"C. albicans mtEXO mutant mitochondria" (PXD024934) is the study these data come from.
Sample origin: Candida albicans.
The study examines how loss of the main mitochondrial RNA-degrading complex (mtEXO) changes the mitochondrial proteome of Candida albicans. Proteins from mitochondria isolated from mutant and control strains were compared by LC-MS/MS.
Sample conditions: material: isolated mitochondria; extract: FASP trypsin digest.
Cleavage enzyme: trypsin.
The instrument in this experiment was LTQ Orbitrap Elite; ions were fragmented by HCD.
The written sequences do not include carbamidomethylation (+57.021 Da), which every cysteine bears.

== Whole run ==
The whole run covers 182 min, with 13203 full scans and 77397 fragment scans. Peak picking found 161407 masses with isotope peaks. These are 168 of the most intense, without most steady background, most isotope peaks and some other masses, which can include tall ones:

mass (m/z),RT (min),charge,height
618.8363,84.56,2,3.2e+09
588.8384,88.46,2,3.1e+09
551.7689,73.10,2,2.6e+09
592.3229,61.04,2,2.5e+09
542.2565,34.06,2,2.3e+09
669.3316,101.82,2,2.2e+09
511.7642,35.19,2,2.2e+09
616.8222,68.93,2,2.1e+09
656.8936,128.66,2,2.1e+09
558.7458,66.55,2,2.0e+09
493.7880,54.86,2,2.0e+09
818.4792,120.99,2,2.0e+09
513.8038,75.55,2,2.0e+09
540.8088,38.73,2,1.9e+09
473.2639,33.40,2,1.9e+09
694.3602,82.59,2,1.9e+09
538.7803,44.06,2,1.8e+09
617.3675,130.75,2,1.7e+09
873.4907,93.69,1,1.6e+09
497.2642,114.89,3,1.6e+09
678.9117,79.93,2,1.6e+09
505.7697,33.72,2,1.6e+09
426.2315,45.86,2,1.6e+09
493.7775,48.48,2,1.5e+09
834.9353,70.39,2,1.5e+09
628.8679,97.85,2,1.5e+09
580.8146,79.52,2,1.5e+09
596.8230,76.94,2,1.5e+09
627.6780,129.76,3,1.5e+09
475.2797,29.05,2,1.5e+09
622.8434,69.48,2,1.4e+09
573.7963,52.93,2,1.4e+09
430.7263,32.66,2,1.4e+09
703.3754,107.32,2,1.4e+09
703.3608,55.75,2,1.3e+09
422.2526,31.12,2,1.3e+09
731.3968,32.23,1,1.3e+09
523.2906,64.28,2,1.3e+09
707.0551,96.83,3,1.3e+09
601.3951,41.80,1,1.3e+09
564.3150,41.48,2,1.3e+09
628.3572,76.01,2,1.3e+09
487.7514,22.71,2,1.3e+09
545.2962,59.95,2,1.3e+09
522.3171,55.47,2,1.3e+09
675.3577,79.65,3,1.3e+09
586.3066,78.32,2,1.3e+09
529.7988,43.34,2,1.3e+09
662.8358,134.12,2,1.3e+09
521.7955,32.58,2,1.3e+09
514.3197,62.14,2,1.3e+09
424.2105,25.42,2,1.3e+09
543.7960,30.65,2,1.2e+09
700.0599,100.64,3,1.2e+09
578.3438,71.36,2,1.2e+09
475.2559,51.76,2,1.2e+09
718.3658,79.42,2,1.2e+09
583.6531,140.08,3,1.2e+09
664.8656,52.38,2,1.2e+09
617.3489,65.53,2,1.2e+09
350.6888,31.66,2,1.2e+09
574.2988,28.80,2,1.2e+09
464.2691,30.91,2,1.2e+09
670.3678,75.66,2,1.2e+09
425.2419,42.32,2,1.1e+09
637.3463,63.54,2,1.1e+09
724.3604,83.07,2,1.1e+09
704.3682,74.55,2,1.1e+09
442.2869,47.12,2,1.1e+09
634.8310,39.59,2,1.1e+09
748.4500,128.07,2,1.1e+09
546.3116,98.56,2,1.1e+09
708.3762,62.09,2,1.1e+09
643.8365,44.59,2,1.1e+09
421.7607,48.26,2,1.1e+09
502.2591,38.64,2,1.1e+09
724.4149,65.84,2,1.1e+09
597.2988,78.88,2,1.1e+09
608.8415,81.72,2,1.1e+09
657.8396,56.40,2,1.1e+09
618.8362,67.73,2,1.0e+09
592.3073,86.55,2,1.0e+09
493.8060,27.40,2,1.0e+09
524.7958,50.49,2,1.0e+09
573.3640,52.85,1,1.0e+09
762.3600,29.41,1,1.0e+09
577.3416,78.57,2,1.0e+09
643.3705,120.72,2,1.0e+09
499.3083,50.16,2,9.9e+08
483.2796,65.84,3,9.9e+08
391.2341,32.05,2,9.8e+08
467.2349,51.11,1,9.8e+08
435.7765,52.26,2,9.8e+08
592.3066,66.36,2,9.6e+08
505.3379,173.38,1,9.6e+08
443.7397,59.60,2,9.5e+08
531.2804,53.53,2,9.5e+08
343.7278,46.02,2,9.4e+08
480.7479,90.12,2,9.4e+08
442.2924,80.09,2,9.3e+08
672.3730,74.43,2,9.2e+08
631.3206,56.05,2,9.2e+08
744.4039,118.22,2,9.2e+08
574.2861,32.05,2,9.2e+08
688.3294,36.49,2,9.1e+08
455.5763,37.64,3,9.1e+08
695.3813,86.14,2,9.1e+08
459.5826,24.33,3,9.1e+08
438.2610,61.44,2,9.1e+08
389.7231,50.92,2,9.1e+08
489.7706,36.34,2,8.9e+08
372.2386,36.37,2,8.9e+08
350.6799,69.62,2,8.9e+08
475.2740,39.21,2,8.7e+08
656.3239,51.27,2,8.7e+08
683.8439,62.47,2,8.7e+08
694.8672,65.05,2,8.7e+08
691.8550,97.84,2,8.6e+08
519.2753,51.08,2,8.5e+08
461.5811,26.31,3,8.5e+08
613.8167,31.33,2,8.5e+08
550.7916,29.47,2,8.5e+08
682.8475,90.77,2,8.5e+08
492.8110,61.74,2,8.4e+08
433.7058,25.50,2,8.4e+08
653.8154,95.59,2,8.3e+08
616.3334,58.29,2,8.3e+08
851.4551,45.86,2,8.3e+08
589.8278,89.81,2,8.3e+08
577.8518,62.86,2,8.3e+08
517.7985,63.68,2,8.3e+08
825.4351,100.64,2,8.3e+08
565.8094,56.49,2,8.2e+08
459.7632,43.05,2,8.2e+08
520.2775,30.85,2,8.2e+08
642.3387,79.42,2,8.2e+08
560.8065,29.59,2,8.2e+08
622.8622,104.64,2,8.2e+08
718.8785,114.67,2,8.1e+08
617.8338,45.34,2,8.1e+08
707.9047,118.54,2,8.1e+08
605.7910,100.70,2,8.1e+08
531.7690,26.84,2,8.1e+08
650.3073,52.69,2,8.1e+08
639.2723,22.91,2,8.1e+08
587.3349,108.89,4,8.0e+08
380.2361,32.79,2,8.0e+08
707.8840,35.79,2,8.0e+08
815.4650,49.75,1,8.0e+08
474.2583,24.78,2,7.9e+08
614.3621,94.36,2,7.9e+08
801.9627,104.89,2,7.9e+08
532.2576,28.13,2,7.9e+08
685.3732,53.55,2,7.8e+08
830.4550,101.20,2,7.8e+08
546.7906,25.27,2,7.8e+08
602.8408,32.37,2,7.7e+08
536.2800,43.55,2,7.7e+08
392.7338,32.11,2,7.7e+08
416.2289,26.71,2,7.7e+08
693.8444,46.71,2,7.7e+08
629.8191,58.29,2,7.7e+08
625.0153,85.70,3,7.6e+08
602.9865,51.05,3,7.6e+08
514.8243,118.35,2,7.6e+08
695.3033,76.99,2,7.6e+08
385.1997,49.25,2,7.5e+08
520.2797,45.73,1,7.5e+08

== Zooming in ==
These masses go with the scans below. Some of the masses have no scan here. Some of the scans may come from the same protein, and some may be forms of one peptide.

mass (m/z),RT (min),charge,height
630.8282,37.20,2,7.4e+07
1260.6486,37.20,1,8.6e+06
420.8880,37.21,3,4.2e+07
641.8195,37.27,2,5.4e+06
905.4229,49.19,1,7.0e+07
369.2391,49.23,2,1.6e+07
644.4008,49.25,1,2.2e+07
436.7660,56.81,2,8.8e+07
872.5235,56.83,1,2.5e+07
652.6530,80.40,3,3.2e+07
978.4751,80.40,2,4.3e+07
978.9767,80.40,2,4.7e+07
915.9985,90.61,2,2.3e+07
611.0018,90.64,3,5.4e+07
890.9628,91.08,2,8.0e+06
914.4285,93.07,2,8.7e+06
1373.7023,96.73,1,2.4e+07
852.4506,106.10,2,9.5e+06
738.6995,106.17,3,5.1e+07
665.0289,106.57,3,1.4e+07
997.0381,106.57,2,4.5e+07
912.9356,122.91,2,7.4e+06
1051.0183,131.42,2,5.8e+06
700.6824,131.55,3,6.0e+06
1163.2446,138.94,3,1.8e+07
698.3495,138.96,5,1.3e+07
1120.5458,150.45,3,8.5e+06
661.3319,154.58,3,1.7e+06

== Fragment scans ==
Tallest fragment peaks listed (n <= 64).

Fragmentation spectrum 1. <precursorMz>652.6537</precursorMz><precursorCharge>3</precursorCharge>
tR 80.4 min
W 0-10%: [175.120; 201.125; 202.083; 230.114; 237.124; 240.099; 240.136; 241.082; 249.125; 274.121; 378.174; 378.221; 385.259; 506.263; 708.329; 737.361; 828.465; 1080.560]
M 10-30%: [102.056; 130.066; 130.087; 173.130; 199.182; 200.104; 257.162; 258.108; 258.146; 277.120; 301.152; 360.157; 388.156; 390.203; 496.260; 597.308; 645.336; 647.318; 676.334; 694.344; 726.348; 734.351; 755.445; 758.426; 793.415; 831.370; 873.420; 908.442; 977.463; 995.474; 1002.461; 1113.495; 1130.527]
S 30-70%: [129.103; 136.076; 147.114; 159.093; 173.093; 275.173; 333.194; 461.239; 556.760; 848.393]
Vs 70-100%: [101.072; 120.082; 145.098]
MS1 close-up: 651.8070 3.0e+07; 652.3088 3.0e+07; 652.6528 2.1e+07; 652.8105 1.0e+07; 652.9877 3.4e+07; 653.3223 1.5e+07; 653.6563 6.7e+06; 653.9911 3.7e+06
Labelled peaks:
147.114	y1
275.173	y2
390.203	y3
461.239	y4
647.318	y5
734.351	y6
848.393	y7
506.263	b4
694.344	b6
793.415	b7
908.442	b8
995.474	b9
129.103	y1-H2O
130.087	y1-NH3
257.162	y2-H2O
258.146	y2-NH3
831.370	y7-NH3
676.334	b6-H2O
977.463	b9-H2O
101.072	Q immonium
102.056	E immonium
120.082	F immonium
159.093	W immonium
Potential peptides:
* KFTESTVDSLNSWADQK (prob. 99%)
Probable second peptide in the scan: TAQEFETYWK [z=2] - b2 173.093, b3 301.152, y2 333.194, y3 496.260, y4 597.308, y5 726.348, y6 873.420, y7 1002.461, y8 1130.527

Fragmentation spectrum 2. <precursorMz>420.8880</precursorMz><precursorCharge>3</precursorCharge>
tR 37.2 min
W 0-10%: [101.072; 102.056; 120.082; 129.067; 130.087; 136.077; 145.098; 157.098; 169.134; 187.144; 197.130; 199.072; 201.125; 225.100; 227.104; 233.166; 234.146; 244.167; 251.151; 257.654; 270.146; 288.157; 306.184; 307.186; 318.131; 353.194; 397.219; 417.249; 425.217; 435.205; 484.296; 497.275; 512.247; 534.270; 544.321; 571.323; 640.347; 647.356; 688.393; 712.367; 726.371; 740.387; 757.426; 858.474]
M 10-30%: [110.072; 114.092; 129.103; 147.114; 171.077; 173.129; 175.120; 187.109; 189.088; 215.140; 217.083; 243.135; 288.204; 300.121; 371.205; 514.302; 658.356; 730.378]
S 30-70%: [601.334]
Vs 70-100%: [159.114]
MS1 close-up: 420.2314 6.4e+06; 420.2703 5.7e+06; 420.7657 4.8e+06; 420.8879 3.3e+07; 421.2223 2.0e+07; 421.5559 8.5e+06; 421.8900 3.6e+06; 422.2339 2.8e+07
Labelled peaks:
147.114	y1
234.146	y2
371.205	y3
484.296	y4
571.323	y5
658.356	y6
757.426	y7
858.474	y8
187.109	b2
288.157	b3
129.103	y1-H2O
130.087	y1-NH3
353.194	y3-H2O
640.347	y6-H2O
270.146	b3-H2O
159.114	a2
300.121	internal TDT-H2O
318.131	internal TDT
425.217	internal SSLH
110.072	H immonium
Potential peptides:
* SVTDTVSSLHSK (prob. 99%)

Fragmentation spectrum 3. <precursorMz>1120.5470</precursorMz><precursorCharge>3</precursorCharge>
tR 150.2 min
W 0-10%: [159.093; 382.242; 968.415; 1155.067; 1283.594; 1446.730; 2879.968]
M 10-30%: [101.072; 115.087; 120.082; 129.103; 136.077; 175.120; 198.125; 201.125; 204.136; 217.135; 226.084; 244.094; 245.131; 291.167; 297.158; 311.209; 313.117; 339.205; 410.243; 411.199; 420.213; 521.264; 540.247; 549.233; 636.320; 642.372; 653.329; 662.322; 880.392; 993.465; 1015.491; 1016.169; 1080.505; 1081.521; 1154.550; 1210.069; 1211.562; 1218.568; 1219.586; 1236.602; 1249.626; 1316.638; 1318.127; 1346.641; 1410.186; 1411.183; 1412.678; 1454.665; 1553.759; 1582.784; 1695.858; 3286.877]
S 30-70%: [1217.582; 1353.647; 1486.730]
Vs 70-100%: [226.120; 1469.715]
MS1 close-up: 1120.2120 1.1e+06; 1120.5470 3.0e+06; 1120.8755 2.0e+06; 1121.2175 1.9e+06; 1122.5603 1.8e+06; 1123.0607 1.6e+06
Labelled peaks:
204.136	y2
291.167	y3
420.213	y4
521.264	y5
880.392	y8
993.465	y9
1080.505	y10
1217.582	y11
1316.638	y12
1486.730	y14
1154.550	y22++
1218.568	y23++
1318.127	y25++
1353.647	y26++
1410.186	y27++
244.094	b2
540.247	b5
653.329	b6
129.103	y1-H2O
1412.678	y13-NH3
1469.715	y14-NH3
1081.521	y21-NH3++
1210.069	y23-NH3++
226.084	b2-H2O
1411.183	b27-NH3++
198.125	internal PQ-CO
201.125	internal SI
226.120	internal PQ
297.158	internal APQ
339.205	internal PQI
410.243	internal APQI
411.199	internal NAPQ
101.072	Q immonium
136.077	Y immonium
Potential peptides:
* ENAPQIAAQQESAYNSAVGLVHSIEETTESGK as its M+1 isotope (prob. 99%)

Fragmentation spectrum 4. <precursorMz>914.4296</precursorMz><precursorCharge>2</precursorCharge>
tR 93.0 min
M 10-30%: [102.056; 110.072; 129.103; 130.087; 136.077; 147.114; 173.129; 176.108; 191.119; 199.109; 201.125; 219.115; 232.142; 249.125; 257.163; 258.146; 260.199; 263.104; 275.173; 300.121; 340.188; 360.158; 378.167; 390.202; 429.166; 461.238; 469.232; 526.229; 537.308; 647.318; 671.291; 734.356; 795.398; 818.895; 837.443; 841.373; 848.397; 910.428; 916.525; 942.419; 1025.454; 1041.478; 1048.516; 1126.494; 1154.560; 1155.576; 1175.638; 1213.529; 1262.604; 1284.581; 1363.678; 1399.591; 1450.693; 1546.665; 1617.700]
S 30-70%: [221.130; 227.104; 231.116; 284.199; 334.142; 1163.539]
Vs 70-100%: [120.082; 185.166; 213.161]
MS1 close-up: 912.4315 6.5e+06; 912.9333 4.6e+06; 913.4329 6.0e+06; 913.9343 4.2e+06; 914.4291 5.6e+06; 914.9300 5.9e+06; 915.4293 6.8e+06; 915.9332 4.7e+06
Relative to scan 1, the neutral mass is about 128.09 Da lighter. Recurring here: scan 1's y1, y2, y3, y4, y5, y6 and y7. Shifted by that mass: scan 1's b4 to 378.167 (b3 here).
Labelled peaks:
147.114	y1
275.173	y2
390.202	y3
461.238	y4
647.318	y5
734.356	y6
848.397	y7
1048.516	y9
1163.539	y10
1262.604	y11
1450.693	y13
249.125	b2
378.167	b3
129.103	y1-H2O
130.087	y1-NH3
257.163	y2-H2O
258.146	y2-NH3
231.116	b2-H2O
360.158	b3-H2O
221.130	a2
102.056	E immonium
120.082	F immonium
Potential peptides:
* FTESTVDSLNSWADQK (prob. 99%)
Probable second peptide in the scan: IVAFDASTDDEENYLK [z=2] - b2 213.161, y2 260.199, b3 284.199, y4 537.308, y6 795.398, y8 1025.454, y9 1126.494, y10 1213.529, y12 1399.591, y13 1546.665, y14 1617.700

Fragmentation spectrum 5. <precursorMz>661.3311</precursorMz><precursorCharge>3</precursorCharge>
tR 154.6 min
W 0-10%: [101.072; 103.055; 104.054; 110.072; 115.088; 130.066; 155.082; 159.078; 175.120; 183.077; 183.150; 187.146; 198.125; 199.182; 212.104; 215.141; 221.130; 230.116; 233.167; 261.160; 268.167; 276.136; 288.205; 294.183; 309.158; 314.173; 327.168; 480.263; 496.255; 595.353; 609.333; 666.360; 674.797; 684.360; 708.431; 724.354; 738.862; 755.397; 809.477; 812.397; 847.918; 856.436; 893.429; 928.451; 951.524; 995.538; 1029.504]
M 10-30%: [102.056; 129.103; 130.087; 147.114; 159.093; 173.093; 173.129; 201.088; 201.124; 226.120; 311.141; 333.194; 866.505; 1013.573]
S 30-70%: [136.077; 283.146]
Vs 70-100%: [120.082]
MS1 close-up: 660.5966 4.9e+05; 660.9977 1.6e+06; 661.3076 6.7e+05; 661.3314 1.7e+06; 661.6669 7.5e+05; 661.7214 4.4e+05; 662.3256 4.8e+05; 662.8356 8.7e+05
Labelled peaks:
147.114	y1
333.194	y2
480.263	y3
314.173	y4++
684.360	y5
755.397	y6
856.436	y7
311.141	b2
129.103	y1-H2O
130.087	y1-NH3
283.146	a2
155.082	internal TA-H2O
173.093	internal TA
198.125	internal PQ-CO
212.104	internal QT-H2O
226.120	internal PQ
230.116	internal QT
233.167	internal FL-CO
261.160	internal FL
276.136	internal AGF
309.158	internal PQT-H2O
327.168	internal PQT
101.072	Q immonium
120.082	F immonium
136.077	Y immonium
159.093	W immonium
Potential peptides:
* YFLPQTFNNTAGFFWK as its M+1 isotope (prob. 98%)

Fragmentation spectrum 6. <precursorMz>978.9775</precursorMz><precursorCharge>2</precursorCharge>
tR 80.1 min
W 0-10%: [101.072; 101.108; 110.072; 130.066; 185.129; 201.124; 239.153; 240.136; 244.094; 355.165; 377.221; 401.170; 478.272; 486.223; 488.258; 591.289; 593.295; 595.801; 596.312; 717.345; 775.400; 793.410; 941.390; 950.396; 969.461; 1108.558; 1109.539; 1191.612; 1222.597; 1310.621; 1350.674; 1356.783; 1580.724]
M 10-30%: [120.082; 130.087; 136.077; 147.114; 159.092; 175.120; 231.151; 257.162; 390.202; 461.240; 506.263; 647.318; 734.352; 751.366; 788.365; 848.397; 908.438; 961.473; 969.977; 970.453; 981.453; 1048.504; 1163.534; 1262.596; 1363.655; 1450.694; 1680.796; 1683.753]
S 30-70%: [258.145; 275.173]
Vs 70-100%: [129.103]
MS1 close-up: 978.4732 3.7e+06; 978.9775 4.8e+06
Labelled peaks:
147.114	y1
275.173	y2
390.202	y3
461.240	y4
647.318	y5
734.352	y6
848.397	y7
961.473	y8
1048.504	y9
1163.534	y10
1262.596	y11
1363.655	y12
1450.694	y13
1680.796	y15
377.221	b3
506.263	b4
593.295	b5
793.410	b7
908.438	b8
1108.558	b10
1222.597	b11
129.103	y1-H2O
130.087	y1-NH3
257.162	y2-H2O
258.145	y2-NH3
717.345	y13-NH3++
488.258	b4-H2O
775.400	b7-H2O
101.108	a1
478.272	a4
969.461	prec-H2O++
969.977	prec-NH3++
201.124	internal TV
244.094	internal DQ
101.072	Q immonium
120.082	F immonium
159.092	W immonium
Potential peptides:
* KFTESTVDSLNSWADQK as its M+1 isotope (prob. 99%)

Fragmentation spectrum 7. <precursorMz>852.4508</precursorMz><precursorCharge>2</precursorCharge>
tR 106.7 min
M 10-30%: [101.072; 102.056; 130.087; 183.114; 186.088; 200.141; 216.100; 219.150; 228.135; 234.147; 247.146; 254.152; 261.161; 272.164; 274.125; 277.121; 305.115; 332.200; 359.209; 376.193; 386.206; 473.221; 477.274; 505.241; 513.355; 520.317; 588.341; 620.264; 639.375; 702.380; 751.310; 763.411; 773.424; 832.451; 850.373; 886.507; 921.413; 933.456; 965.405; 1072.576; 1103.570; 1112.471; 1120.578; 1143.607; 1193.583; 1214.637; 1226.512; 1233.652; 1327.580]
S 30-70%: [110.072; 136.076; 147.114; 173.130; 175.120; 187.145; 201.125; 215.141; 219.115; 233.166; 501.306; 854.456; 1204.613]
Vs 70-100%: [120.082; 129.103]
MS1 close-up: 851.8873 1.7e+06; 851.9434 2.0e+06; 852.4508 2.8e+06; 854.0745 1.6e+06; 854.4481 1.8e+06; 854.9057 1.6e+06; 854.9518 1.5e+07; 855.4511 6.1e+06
Labelled peaks:
147.114	y1
234.147	y2
933.456	y8
1103.570	y10
1204.613	y11
201.125	b2
272.164	b3
386.206	b4
129.103	y1-H2O
130.087	y1-NH3
183.114	b2-H2O
254.152	b3-H2O
173.130	a2
102.056	E immonium
Potential peptides:
* SIANITGLNLDEEVSK as its M+1 isotope (prob. 99%)

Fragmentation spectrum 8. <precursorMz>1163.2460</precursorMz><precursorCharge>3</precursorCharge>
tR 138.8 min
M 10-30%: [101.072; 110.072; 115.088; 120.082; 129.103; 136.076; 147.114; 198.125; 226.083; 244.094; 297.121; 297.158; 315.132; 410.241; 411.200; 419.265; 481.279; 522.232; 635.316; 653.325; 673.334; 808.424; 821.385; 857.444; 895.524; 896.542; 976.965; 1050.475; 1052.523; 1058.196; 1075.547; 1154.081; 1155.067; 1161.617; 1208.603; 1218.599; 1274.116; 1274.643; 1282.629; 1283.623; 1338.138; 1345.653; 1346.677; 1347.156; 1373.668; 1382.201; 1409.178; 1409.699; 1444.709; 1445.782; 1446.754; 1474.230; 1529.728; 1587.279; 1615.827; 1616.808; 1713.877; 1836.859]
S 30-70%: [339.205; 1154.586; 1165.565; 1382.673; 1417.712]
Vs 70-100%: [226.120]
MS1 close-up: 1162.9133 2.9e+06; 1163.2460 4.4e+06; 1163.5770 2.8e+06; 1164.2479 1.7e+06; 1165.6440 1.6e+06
Labelled peaks:
147.114	y1
419.265	y4
1208.603	y11
1345.653	y12
673.334	y12++
1444.709	y13
1713.877	y16
857.444	y16++
1154.081	y22++
1218.599	y23++
1282.629	y24++
1346.677	y25++
1382.201	y26++
1417.712	y27++
1474.230	y28++
1058.196	y30+++
244.094	b2
315.132	b3
653.325	b6
129.103	y1-H2O
1274.116	y24-NH3++
1338.138	y25-NH3++
1373.668	y26-NH3++
1409.178	y27-NH3++
1529.728	y29-NH3++
226.083	b2-H2O
297.121	b3-H2O
522.232	b5-H2O
635.316	b6-H2O
297.158	internal APQ
339.205	internal PQI
410.241	internal APQI
411.200	internal NAPQ
481.279	internal PQIAA
101.072	Q immonium
110.072	H immonium
136.076	Y immonium
1154.586	y22++ 13C
Potential peptides:
* ENAPQIAAQQESAYNSAVGLVHSIEETTESGKK as its M+1 isotope (prob. 80%)
* ENAPQIAAQ[+0.9840]QESAYNSAVGLVHSIEETTESGKK (prob. 5%)
Either deamidation, or the instrument picked a heavier isotope.

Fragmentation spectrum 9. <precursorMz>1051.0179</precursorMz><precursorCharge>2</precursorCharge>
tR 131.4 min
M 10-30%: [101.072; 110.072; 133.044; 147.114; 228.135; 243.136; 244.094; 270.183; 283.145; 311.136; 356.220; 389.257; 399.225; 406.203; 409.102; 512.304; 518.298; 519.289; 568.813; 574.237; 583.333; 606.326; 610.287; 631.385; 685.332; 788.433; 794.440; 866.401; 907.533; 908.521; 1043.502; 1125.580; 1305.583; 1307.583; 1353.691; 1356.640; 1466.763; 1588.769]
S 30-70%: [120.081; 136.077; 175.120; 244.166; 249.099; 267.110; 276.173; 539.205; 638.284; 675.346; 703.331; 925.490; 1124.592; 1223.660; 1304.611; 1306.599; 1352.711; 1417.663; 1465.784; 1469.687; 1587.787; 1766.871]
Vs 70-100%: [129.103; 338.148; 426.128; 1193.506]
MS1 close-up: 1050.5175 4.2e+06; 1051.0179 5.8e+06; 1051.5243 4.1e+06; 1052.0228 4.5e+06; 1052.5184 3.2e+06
Labelled peaks:
147.114	y1
244.166	y2
703.331	y6
866.401	y7
1193.506	y10
1306.599	y11
276.173	b2
389.257	b3
518.298	b4
631.385	b5
794.440	b6
907.533	b7
129.103	y1-H2O
356.220	internal LEL
406.203	internal ELY
120.081	F immonium
133.044	C(cam) immonium
136.077	Y immonium
Potential peptides:
* FKLELYLPDDYPMCAPK as its M+1 isotope (prob. 99%)

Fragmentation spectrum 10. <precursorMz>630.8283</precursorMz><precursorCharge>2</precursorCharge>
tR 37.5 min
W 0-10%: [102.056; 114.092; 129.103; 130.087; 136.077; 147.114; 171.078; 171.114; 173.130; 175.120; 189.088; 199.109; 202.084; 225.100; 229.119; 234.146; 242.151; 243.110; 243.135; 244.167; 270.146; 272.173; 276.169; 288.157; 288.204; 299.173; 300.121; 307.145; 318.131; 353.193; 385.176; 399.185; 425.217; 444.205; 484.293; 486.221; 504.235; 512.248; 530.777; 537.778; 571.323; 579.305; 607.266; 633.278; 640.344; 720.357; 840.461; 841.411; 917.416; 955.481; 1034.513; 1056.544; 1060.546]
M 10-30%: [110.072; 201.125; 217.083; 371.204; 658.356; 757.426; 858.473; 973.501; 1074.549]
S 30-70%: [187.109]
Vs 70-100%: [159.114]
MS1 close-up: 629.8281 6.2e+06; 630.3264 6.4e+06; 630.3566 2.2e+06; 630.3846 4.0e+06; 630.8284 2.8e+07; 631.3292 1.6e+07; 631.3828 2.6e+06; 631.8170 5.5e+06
The same neutral mass as scan 2, in a different charge state and at about the same time. Recurring here: scan 2's y1, y2, y3, y4, y5, y6, y7 and y8.
Labelled peaks:
147.114	y1
234.146	y2
371.204	y3
484.293	y4
571.323	y5
658.356	y6
757.426	y7
858.473	y8
973.501	y9
1074.549	y10
537.778	y10++
187.109	b2
288.157	b3
504.235	b5
129.103	y1-H2O
130.087	y1-NH3
353.193	y3-H2O
640.344	y6-H2O
840.461	y8-H2O
955.481	y9-H2O
1056.544	y10-H2O
270.146	b3-H2O
385.176	b4-H2O
486.221	b5-H2O
159.114	a2
173.130	internal VT-CO
189.088	internal TD-CO
201.125	internal VT
217.083	internal TD
225.100	internal HS
300.121	internal TDT-H2O
318.131	internal TDT
425.217	internal SSLH
110.072	H immonium
Potential peptides:
* SVTDTVSSLHSK (prob. 99%)

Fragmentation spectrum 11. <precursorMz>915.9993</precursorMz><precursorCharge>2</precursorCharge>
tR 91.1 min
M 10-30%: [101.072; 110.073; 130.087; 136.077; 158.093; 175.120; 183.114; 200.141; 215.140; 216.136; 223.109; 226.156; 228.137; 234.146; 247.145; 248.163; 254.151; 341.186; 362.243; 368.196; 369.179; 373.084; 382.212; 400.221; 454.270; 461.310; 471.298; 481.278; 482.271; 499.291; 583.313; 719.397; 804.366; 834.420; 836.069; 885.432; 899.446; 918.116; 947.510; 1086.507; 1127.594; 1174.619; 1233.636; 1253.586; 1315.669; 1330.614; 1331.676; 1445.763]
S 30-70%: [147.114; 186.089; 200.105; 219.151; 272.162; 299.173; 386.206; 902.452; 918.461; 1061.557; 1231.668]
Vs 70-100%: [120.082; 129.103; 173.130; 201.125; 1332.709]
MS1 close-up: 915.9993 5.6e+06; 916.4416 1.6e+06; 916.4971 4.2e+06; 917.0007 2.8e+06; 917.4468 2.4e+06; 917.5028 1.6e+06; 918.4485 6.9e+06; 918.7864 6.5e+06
Labelled peaks:
147.114	y1
362.243	y3
461.310	y4
719.397	y6
834.420	y7
947.510	y8
1061.557	y9
1231.668	y11
1332.709	y12
201.125	b2
272.162	b3
386.206	b4
499.291	b5
129.103	y1-H2O
130.087	y1-NH3
183.114	b2-H2O
254.151	b3-H2O
368.196	b4-H2O
369.179	b4-NH3
481.278	b5-H2O
583.313	b6-NH3
173.130	a2
471.298	a5
158.093	internal AN-CO
186.089	internal AN
200.141	internal NI-CO
215.140	internal IT
216.136	internal SK
228.137	internal NI
299.173	internal IAN
400.221	internal ANIT
Potential peptides:
* SIANITGLNLDEEVSKK (prob. 98%)

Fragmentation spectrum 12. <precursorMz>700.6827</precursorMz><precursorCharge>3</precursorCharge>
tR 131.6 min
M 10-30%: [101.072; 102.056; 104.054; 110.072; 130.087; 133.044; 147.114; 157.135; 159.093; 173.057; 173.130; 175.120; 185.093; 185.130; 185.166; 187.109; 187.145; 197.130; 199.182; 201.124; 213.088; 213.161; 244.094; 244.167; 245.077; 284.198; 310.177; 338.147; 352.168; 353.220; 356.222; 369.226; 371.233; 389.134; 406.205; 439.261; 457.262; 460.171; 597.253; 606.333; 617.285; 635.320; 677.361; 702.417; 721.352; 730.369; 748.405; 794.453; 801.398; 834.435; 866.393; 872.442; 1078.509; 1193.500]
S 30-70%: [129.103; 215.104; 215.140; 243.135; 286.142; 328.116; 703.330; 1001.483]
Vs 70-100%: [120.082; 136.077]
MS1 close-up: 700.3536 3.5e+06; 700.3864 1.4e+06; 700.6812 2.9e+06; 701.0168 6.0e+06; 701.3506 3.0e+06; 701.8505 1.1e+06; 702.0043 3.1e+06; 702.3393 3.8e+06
Labelled peaks:
147.114	y1
244.167	y2
703.330	y6
352.168	y6++
866.393	y7
1193.500	y10
597.253	y10++
794.453	b6
129.103	y1-H2O
130.087	y1-NH3
328.116	internal PDD
353.220	internal KLE-H2O
356.222	internal LEL
371.233	internal KLE
389.134	internal PMC
460.171	internal PMCA
102.056	E immonium
104.054	M immonium
120.082	F immonium
133.044	C(cam) immonium
136.077	Y immonium
Potential peptides:
* FKLELYLPDDYPMCAPK (prob. 90%)

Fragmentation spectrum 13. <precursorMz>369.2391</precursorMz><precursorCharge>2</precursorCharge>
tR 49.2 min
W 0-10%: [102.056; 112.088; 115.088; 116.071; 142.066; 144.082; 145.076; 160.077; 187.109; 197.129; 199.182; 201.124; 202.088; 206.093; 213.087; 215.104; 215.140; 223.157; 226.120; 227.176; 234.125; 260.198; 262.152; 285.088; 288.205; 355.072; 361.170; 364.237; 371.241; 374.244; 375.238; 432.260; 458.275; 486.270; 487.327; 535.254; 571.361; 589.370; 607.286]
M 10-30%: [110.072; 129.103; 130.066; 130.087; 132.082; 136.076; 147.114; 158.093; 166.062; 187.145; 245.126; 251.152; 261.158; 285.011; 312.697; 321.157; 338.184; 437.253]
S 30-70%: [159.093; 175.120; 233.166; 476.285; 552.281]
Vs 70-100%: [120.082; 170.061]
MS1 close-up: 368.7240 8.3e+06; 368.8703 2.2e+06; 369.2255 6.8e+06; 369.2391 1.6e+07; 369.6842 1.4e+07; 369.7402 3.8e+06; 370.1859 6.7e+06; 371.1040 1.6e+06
Labelled peaks:
147.114	y1
374.244	y4
487.327	y5
312.697	y6++
251.152	b2
364.237	b3
129.103	y1-H2O
130.087	y1-NH3
201.124	y2-NH3
223.157	a2
110.072	H immonium
Potential peptides:
* IHLGVAK (prob. 90%)

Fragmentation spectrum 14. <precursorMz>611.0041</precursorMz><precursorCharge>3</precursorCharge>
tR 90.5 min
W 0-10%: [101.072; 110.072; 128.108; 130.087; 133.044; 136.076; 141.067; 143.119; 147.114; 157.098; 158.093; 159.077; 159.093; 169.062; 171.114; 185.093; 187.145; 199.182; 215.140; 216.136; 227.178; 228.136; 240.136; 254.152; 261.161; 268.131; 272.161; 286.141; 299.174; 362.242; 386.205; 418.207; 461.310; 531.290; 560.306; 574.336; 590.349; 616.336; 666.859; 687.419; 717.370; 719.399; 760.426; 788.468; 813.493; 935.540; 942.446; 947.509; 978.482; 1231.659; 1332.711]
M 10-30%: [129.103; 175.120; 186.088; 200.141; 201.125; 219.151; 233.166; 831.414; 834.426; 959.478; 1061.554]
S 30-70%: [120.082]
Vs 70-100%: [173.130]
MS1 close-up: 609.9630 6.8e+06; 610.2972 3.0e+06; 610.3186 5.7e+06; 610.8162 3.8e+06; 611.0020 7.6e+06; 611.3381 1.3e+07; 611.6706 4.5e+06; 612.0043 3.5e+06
Same neutral mass as scan 11, in a different charge state. Recurring here: that scan's y3, y4, y6, y7, y8, y9, y11 and y12.
Labelled peaks:
147.114	y1
362.242	y3
461.310	y4
590.349	y5
719.399	y6
834.426	y7
947.509	y8
1061.554	y9
1231.659	y11
616.336	y11++
1332.711	y12
666.859	y12++
201.125	b2
272.161	b3
386.205	b4
129.103	y1-H2O
130.087	y1-NH3
254.152	b3-H2O
173.130	a2
299.174	internal IAN
Potential peptides:
* SIANITGLNLDEEVSKK (prob. 99%)

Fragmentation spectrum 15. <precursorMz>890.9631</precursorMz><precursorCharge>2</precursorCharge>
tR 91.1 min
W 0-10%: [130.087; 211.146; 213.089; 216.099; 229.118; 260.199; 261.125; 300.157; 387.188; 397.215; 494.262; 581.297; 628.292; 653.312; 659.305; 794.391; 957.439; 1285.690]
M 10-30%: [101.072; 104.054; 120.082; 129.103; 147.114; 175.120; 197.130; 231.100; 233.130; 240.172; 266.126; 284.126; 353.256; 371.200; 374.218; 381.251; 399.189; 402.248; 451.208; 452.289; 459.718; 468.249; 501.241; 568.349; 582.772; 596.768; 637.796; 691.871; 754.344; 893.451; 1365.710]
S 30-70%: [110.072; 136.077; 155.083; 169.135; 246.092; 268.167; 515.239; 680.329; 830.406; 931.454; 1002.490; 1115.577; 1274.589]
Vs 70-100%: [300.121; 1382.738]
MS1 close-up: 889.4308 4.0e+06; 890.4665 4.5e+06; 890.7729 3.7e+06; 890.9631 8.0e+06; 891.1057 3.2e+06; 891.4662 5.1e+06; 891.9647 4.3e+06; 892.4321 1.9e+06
Labelled peaks:
175.120	y1
402.248	y3
830.406	y7
931.454	y8
1002.490	y9
1115.577	y10
1285.690	y12
1382.738	y13
691.871	y13++
300.121	b3
399.189	b4
1365.710	y13-NH3
268.167	internal PGI
381.251	internal PGII
452.289	internal PGIIA
Potential peptides:
* SDPVPGIIATPSEDNLR (prob. 99%)

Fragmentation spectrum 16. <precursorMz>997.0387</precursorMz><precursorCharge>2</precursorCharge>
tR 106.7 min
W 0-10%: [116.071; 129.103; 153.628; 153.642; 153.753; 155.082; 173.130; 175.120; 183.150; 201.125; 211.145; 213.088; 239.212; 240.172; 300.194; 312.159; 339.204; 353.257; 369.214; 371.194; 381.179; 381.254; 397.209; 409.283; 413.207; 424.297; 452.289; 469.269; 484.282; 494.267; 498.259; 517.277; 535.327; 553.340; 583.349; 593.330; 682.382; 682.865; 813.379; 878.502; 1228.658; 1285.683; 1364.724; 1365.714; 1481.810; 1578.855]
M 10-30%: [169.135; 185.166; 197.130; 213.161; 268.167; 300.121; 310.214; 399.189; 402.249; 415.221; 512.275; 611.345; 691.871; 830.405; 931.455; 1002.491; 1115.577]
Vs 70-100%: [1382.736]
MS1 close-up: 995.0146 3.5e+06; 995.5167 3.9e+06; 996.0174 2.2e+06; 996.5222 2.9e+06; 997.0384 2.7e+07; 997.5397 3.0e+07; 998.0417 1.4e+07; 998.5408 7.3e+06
Compared with scan 15, this peptide measures about 212.15 Da heavier. Recurring here: that scan's y3, y7, y8, y9, y10, y12, y13 and y13++. Moved by the same mass: scan 15's b3 to 512.275 (b5 here), b4 to 611.345 (b6 here).
Labelled peaks:
175.120	y1
402.249	y3
517.277	y4
830.405	y7
931.455	y8
1002.491	y9
1115.577	y10
1228.658	y11
1285.683	y12
1382.736	y13
691.871	y13++
1481.810	y14
1578.855	y15
213.161	b2
300.194	b3
415.221	b4
512.275	b5
611.345	b6
878.502	b9
813.379	y7-NH3
1364.724	y13-H2O
1365.714	y13-NH3
682.865	y13-H2O++
397.209	b4-H2O
494.267	b5-H2O
593.330	b6-H2O
185.166	a2
484.282	a5
583.349	a6
155.082	internal PG
169.135	internal PV-CO
197.130	internal PV
213.088	internal DP
268.167	internal PGI
300.121	internal SDP
312.159	internal DPV
381.254	internal PGII
399.189	internal VSDP
452.289	internal PGIIA
553.340	internal PGIIAT
Potential peptides:
* LVSDPVPGIIATPSEDNLR (prob. 99%)

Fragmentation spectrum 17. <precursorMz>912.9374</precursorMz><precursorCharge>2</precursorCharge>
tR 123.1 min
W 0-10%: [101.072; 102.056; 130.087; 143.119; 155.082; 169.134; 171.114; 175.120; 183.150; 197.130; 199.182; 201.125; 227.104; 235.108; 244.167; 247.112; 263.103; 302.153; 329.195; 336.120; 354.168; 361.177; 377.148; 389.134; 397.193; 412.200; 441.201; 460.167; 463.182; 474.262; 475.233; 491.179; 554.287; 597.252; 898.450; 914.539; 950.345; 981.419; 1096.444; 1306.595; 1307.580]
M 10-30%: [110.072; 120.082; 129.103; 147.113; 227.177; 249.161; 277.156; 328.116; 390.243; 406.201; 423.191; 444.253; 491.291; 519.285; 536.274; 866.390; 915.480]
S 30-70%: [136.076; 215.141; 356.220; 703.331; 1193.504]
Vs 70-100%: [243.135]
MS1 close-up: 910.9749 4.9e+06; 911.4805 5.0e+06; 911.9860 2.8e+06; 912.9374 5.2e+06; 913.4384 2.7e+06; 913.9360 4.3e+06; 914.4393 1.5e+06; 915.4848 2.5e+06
Compared with scan 12, this peptide measures about 275.17 Da lighter. Shared peaks include scan 12's y1, y2, y6, y7, y10 and y10++. Shifted by that mass: that scan's b6 to 519.285 (b4 here).
Labelled peaks:
147.113	y1
244.167	y2
475.233	y4
703.331	y6
866.390	y7
981.419	y8
1096.444	y9
1193.504	y10
597.252	y10++
1306.595	y11
243.135	b2
356.220	b3
519.285	b4
129.103	y1-H2O
130.087	y1-NH3
215.141	a2
491.291	a4
249.161	internal LY-CO
277.156	internal LY
328.116	internal PDD
389.134	internal PMC
390.243	internal LYL
406.201	internal ELY
441.201	internal LPDD
460.167	internal PMCA
491.179	internal PDDY
102.056	E immonium
136.076	Y immonium
Potential peptides:
* LELYLPDDYPMCAPK (prob. 99%)

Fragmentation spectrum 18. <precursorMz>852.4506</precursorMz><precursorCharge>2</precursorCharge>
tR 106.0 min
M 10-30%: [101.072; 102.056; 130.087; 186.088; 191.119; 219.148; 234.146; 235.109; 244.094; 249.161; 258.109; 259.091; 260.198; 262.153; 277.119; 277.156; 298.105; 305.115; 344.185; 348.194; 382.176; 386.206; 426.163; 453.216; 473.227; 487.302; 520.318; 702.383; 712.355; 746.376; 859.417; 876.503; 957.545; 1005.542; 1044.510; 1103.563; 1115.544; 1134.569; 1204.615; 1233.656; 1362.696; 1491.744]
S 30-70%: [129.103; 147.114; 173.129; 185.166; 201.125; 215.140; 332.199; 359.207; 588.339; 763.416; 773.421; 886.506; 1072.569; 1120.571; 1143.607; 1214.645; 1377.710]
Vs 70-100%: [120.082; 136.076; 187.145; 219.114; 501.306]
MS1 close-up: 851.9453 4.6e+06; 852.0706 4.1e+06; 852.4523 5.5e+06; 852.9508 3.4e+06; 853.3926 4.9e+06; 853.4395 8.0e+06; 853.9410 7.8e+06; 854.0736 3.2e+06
Labelled peaks:
147.114	y1
234.146	y2
1103.563	y10
1204.615	y11
201.125	b2
386.206	b4
129.103	y1-H2O
130.087	y1-NH3
173.129	a2
102.056	E immonium
Potential peptides:
* SIANITGLNLDEEVSK as its M+1 isotope (prob. 85%)

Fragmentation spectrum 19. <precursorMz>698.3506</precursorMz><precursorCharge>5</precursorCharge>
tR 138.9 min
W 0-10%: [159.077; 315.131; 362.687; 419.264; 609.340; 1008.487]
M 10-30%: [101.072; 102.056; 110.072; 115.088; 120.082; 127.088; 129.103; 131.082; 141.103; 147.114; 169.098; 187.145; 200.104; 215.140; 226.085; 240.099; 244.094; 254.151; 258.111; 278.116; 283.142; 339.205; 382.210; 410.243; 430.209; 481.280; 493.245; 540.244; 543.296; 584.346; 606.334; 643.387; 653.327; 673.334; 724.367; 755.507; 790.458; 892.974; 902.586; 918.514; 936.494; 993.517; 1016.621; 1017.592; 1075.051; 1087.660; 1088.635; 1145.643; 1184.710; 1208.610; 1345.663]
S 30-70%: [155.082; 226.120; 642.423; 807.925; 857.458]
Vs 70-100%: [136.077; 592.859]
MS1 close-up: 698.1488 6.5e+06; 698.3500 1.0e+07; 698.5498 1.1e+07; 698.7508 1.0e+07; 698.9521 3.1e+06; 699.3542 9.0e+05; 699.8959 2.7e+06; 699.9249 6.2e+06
Labelled peaks:
147.114	y1
419.264	y4
1008.487	y9
1208.610	y11
1345.663	y12
673.334	y12++
807.925	y15++
857.458	y16++
892.974	y17++
936.494	y18++
993.517	y19++
1075.051	y20++
244.094	b2
315.131	b3
540.244	b5
653.327	b6
724.367	b7
129.103	y1-H2O
226.085	b2-H2O
102.056	a1
283.142	internal NAP
339.205	internal PQI
410.243	internal APQI
481.280	internal PQIAA
609.340	internal PQIAAQ
101.072	Q immonium
110.072	H immonium
136.077	Y immonium
Potential peptides:
* ENAPQIAAQQESAYNSAVGLVHSIEETTESGKK as its M+1 isotope (prob. 98%)

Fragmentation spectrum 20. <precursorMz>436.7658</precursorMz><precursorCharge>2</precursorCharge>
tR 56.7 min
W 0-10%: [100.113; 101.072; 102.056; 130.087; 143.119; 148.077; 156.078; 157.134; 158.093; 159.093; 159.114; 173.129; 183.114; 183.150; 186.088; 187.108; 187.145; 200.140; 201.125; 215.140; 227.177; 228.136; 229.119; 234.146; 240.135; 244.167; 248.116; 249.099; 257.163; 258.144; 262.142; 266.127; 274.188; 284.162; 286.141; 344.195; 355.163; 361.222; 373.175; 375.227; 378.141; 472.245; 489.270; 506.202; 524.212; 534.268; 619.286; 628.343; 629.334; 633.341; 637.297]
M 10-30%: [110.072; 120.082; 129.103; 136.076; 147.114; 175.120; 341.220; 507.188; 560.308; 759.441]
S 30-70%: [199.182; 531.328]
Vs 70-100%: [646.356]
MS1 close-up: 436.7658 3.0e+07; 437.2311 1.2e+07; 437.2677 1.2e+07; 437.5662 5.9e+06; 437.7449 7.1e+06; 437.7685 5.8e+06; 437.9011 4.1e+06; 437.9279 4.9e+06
Labelled peaks:
175.120	y1
274.188	y2
361.222	y3
531.328	y5
646.356	y6
759.441	y7
227.177	b2
158.093	y1-NH3
257.163	y2-NH3
344.195	y3-NH3
628.343	y6-H2O
629.334	y6-NH3
199.182	a2
159.114	internal SV-CO
173.129	internal IS-CO
183.114	internal IS-H2O
187.108	internal SV
201.125	internal IS
229.119	internal ID
240.135	internal GIS-H2O
258.144	internal GIS
286.141	internal IDG
373.175	internal DGIS
Potential peptides:
* IIDGISVR (prob. 99%)

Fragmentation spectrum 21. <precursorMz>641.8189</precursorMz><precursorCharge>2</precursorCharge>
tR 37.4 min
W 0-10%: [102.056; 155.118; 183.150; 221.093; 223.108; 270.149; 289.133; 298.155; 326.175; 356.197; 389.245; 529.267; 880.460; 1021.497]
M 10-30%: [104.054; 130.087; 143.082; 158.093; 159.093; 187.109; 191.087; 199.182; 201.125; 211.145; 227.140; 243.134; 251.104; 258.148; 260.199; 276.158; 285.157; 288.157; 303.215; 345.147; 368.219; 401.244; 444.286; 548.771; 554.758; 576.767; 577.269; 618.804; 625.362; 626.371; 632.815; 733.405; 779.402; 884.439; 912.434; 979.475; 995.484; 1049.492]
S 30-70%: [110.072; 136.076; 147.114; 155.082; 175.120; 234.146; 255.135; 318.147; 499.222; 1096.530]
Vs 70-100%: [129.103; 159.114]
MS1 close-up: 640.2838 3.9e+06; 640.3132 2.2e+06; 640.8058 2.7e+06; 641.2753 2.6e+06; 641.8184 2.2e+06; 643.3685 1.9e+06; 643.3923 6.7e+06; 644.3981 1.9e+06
Labelled peaks: no assignments
Potential peptides: not identified

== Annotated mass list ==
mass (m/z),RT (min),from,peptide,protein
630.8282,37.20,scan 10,SVTDTVSSLHSK,MICOS complex subunit (Q5A2C6)
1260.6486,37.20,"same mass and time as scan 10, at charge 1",SVTDTVSSLHSK,MICOS complex subunit (Q5A2C6)
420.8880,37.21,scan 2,SVTDTVSSLHSK,MICOS complex subunit (Q5A2C6)
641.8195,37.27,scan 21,unassigned,-
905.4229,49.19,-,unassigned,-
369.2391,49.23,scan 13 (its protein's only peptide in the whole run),IHLGVAK,DBP6 (rests on one peptide)
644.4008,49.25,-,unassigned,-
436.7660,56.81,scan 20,IIDGISVR,MICOS complex subunit (Q5A2C6)
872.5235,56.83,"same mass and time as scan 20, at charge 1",IIDGISVR,MICOS complex subunit (Q5A2C6)
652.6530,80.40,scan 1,KFTESTVDSLNSWADQK,MICOS complex subunit (Q5A2C6)
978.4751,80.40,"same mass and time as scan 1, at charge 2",KFTESTVDSLNSWADQK,MICOS complex subunit (Q5A2C6)
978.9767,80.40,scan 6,KFTESTVDSLNSWADQK as its M+1 isotope,MICOS complex subunit (Q5A2C6)
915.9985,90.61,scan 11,SIANITGLNLDEEVSKK,MICOS complex subunit (Q5A2C6)
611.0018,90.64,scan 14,SIANITGLNLDEEVSKK,MICOS complex subunit (Q5A2C6)
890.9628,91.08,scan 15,SDPVPGIIATPSEDNLR,UBC13
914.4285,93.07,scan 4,FTESTVDSLNSWADQK,MICOS complex subunit (Q5A2C6)
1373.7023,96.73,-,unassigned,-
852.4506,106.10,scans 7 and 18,SIANITGLNLDEEVSK as its M+1 isotope,MICOS complex subunit (Q5A2C6)
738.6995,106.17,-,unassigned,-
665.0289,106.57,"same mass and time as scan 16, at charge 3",LVSDPVPGIIATPSEDNLR,UBC13
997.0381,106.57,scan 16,LVSDPVPGIIATPSEDNLR,UBC13
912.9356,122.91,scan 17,LELYLPDDYPMCAPK,UBC13
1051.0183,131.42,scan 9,FKLELYLPDDYPMCAPK as its M+1 isotope,UBC13
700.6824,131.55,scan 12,FKLELYLPDDYPMCAPK,UBC13
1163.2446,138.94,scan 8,ENAPQIAAQQESAYNSAVGLVHSIEETTESGKK as its M+1 isotope (uncertain),MICOS complex subunit (Q5A2C6)
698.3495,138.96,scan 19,ENAPQIAAQQESAYNSAVGLVHSIEETTESGKK as its M+1 isotope,MICOS complex subunit (Q5A2C6)
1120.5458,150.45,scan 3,ENAPQIAAQQESAYNSAVGLVHSIEETTESGK as its M+1 isotope,MICOS complex subunit (Q5A2C6)
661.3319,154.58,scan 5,YFLPQTFNNTAGFFWK as its M+1 isotope,MICOS complex subunit (Q5A2C6)

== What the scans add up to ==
- Scans 1, 2, 3, 4, 5, 6, 7, 8, 10, 11, 14, 18, 19 and 20: 9 peptides of MICOS complex subunit (CAALFM_C105490CA, Q5A2C6). These scans cover residues 67-74, 88-104, 114-125, 169-184, 188-220 and 232-248 of its 248 residues.
- Scans 9, 12, 15, 16 and 17: 4 peptides of E2 ubiquitin-conjugating enzyme (UBC13, Q5A513). These scans cover residues 15-33 and 52-68 of its 169 residues.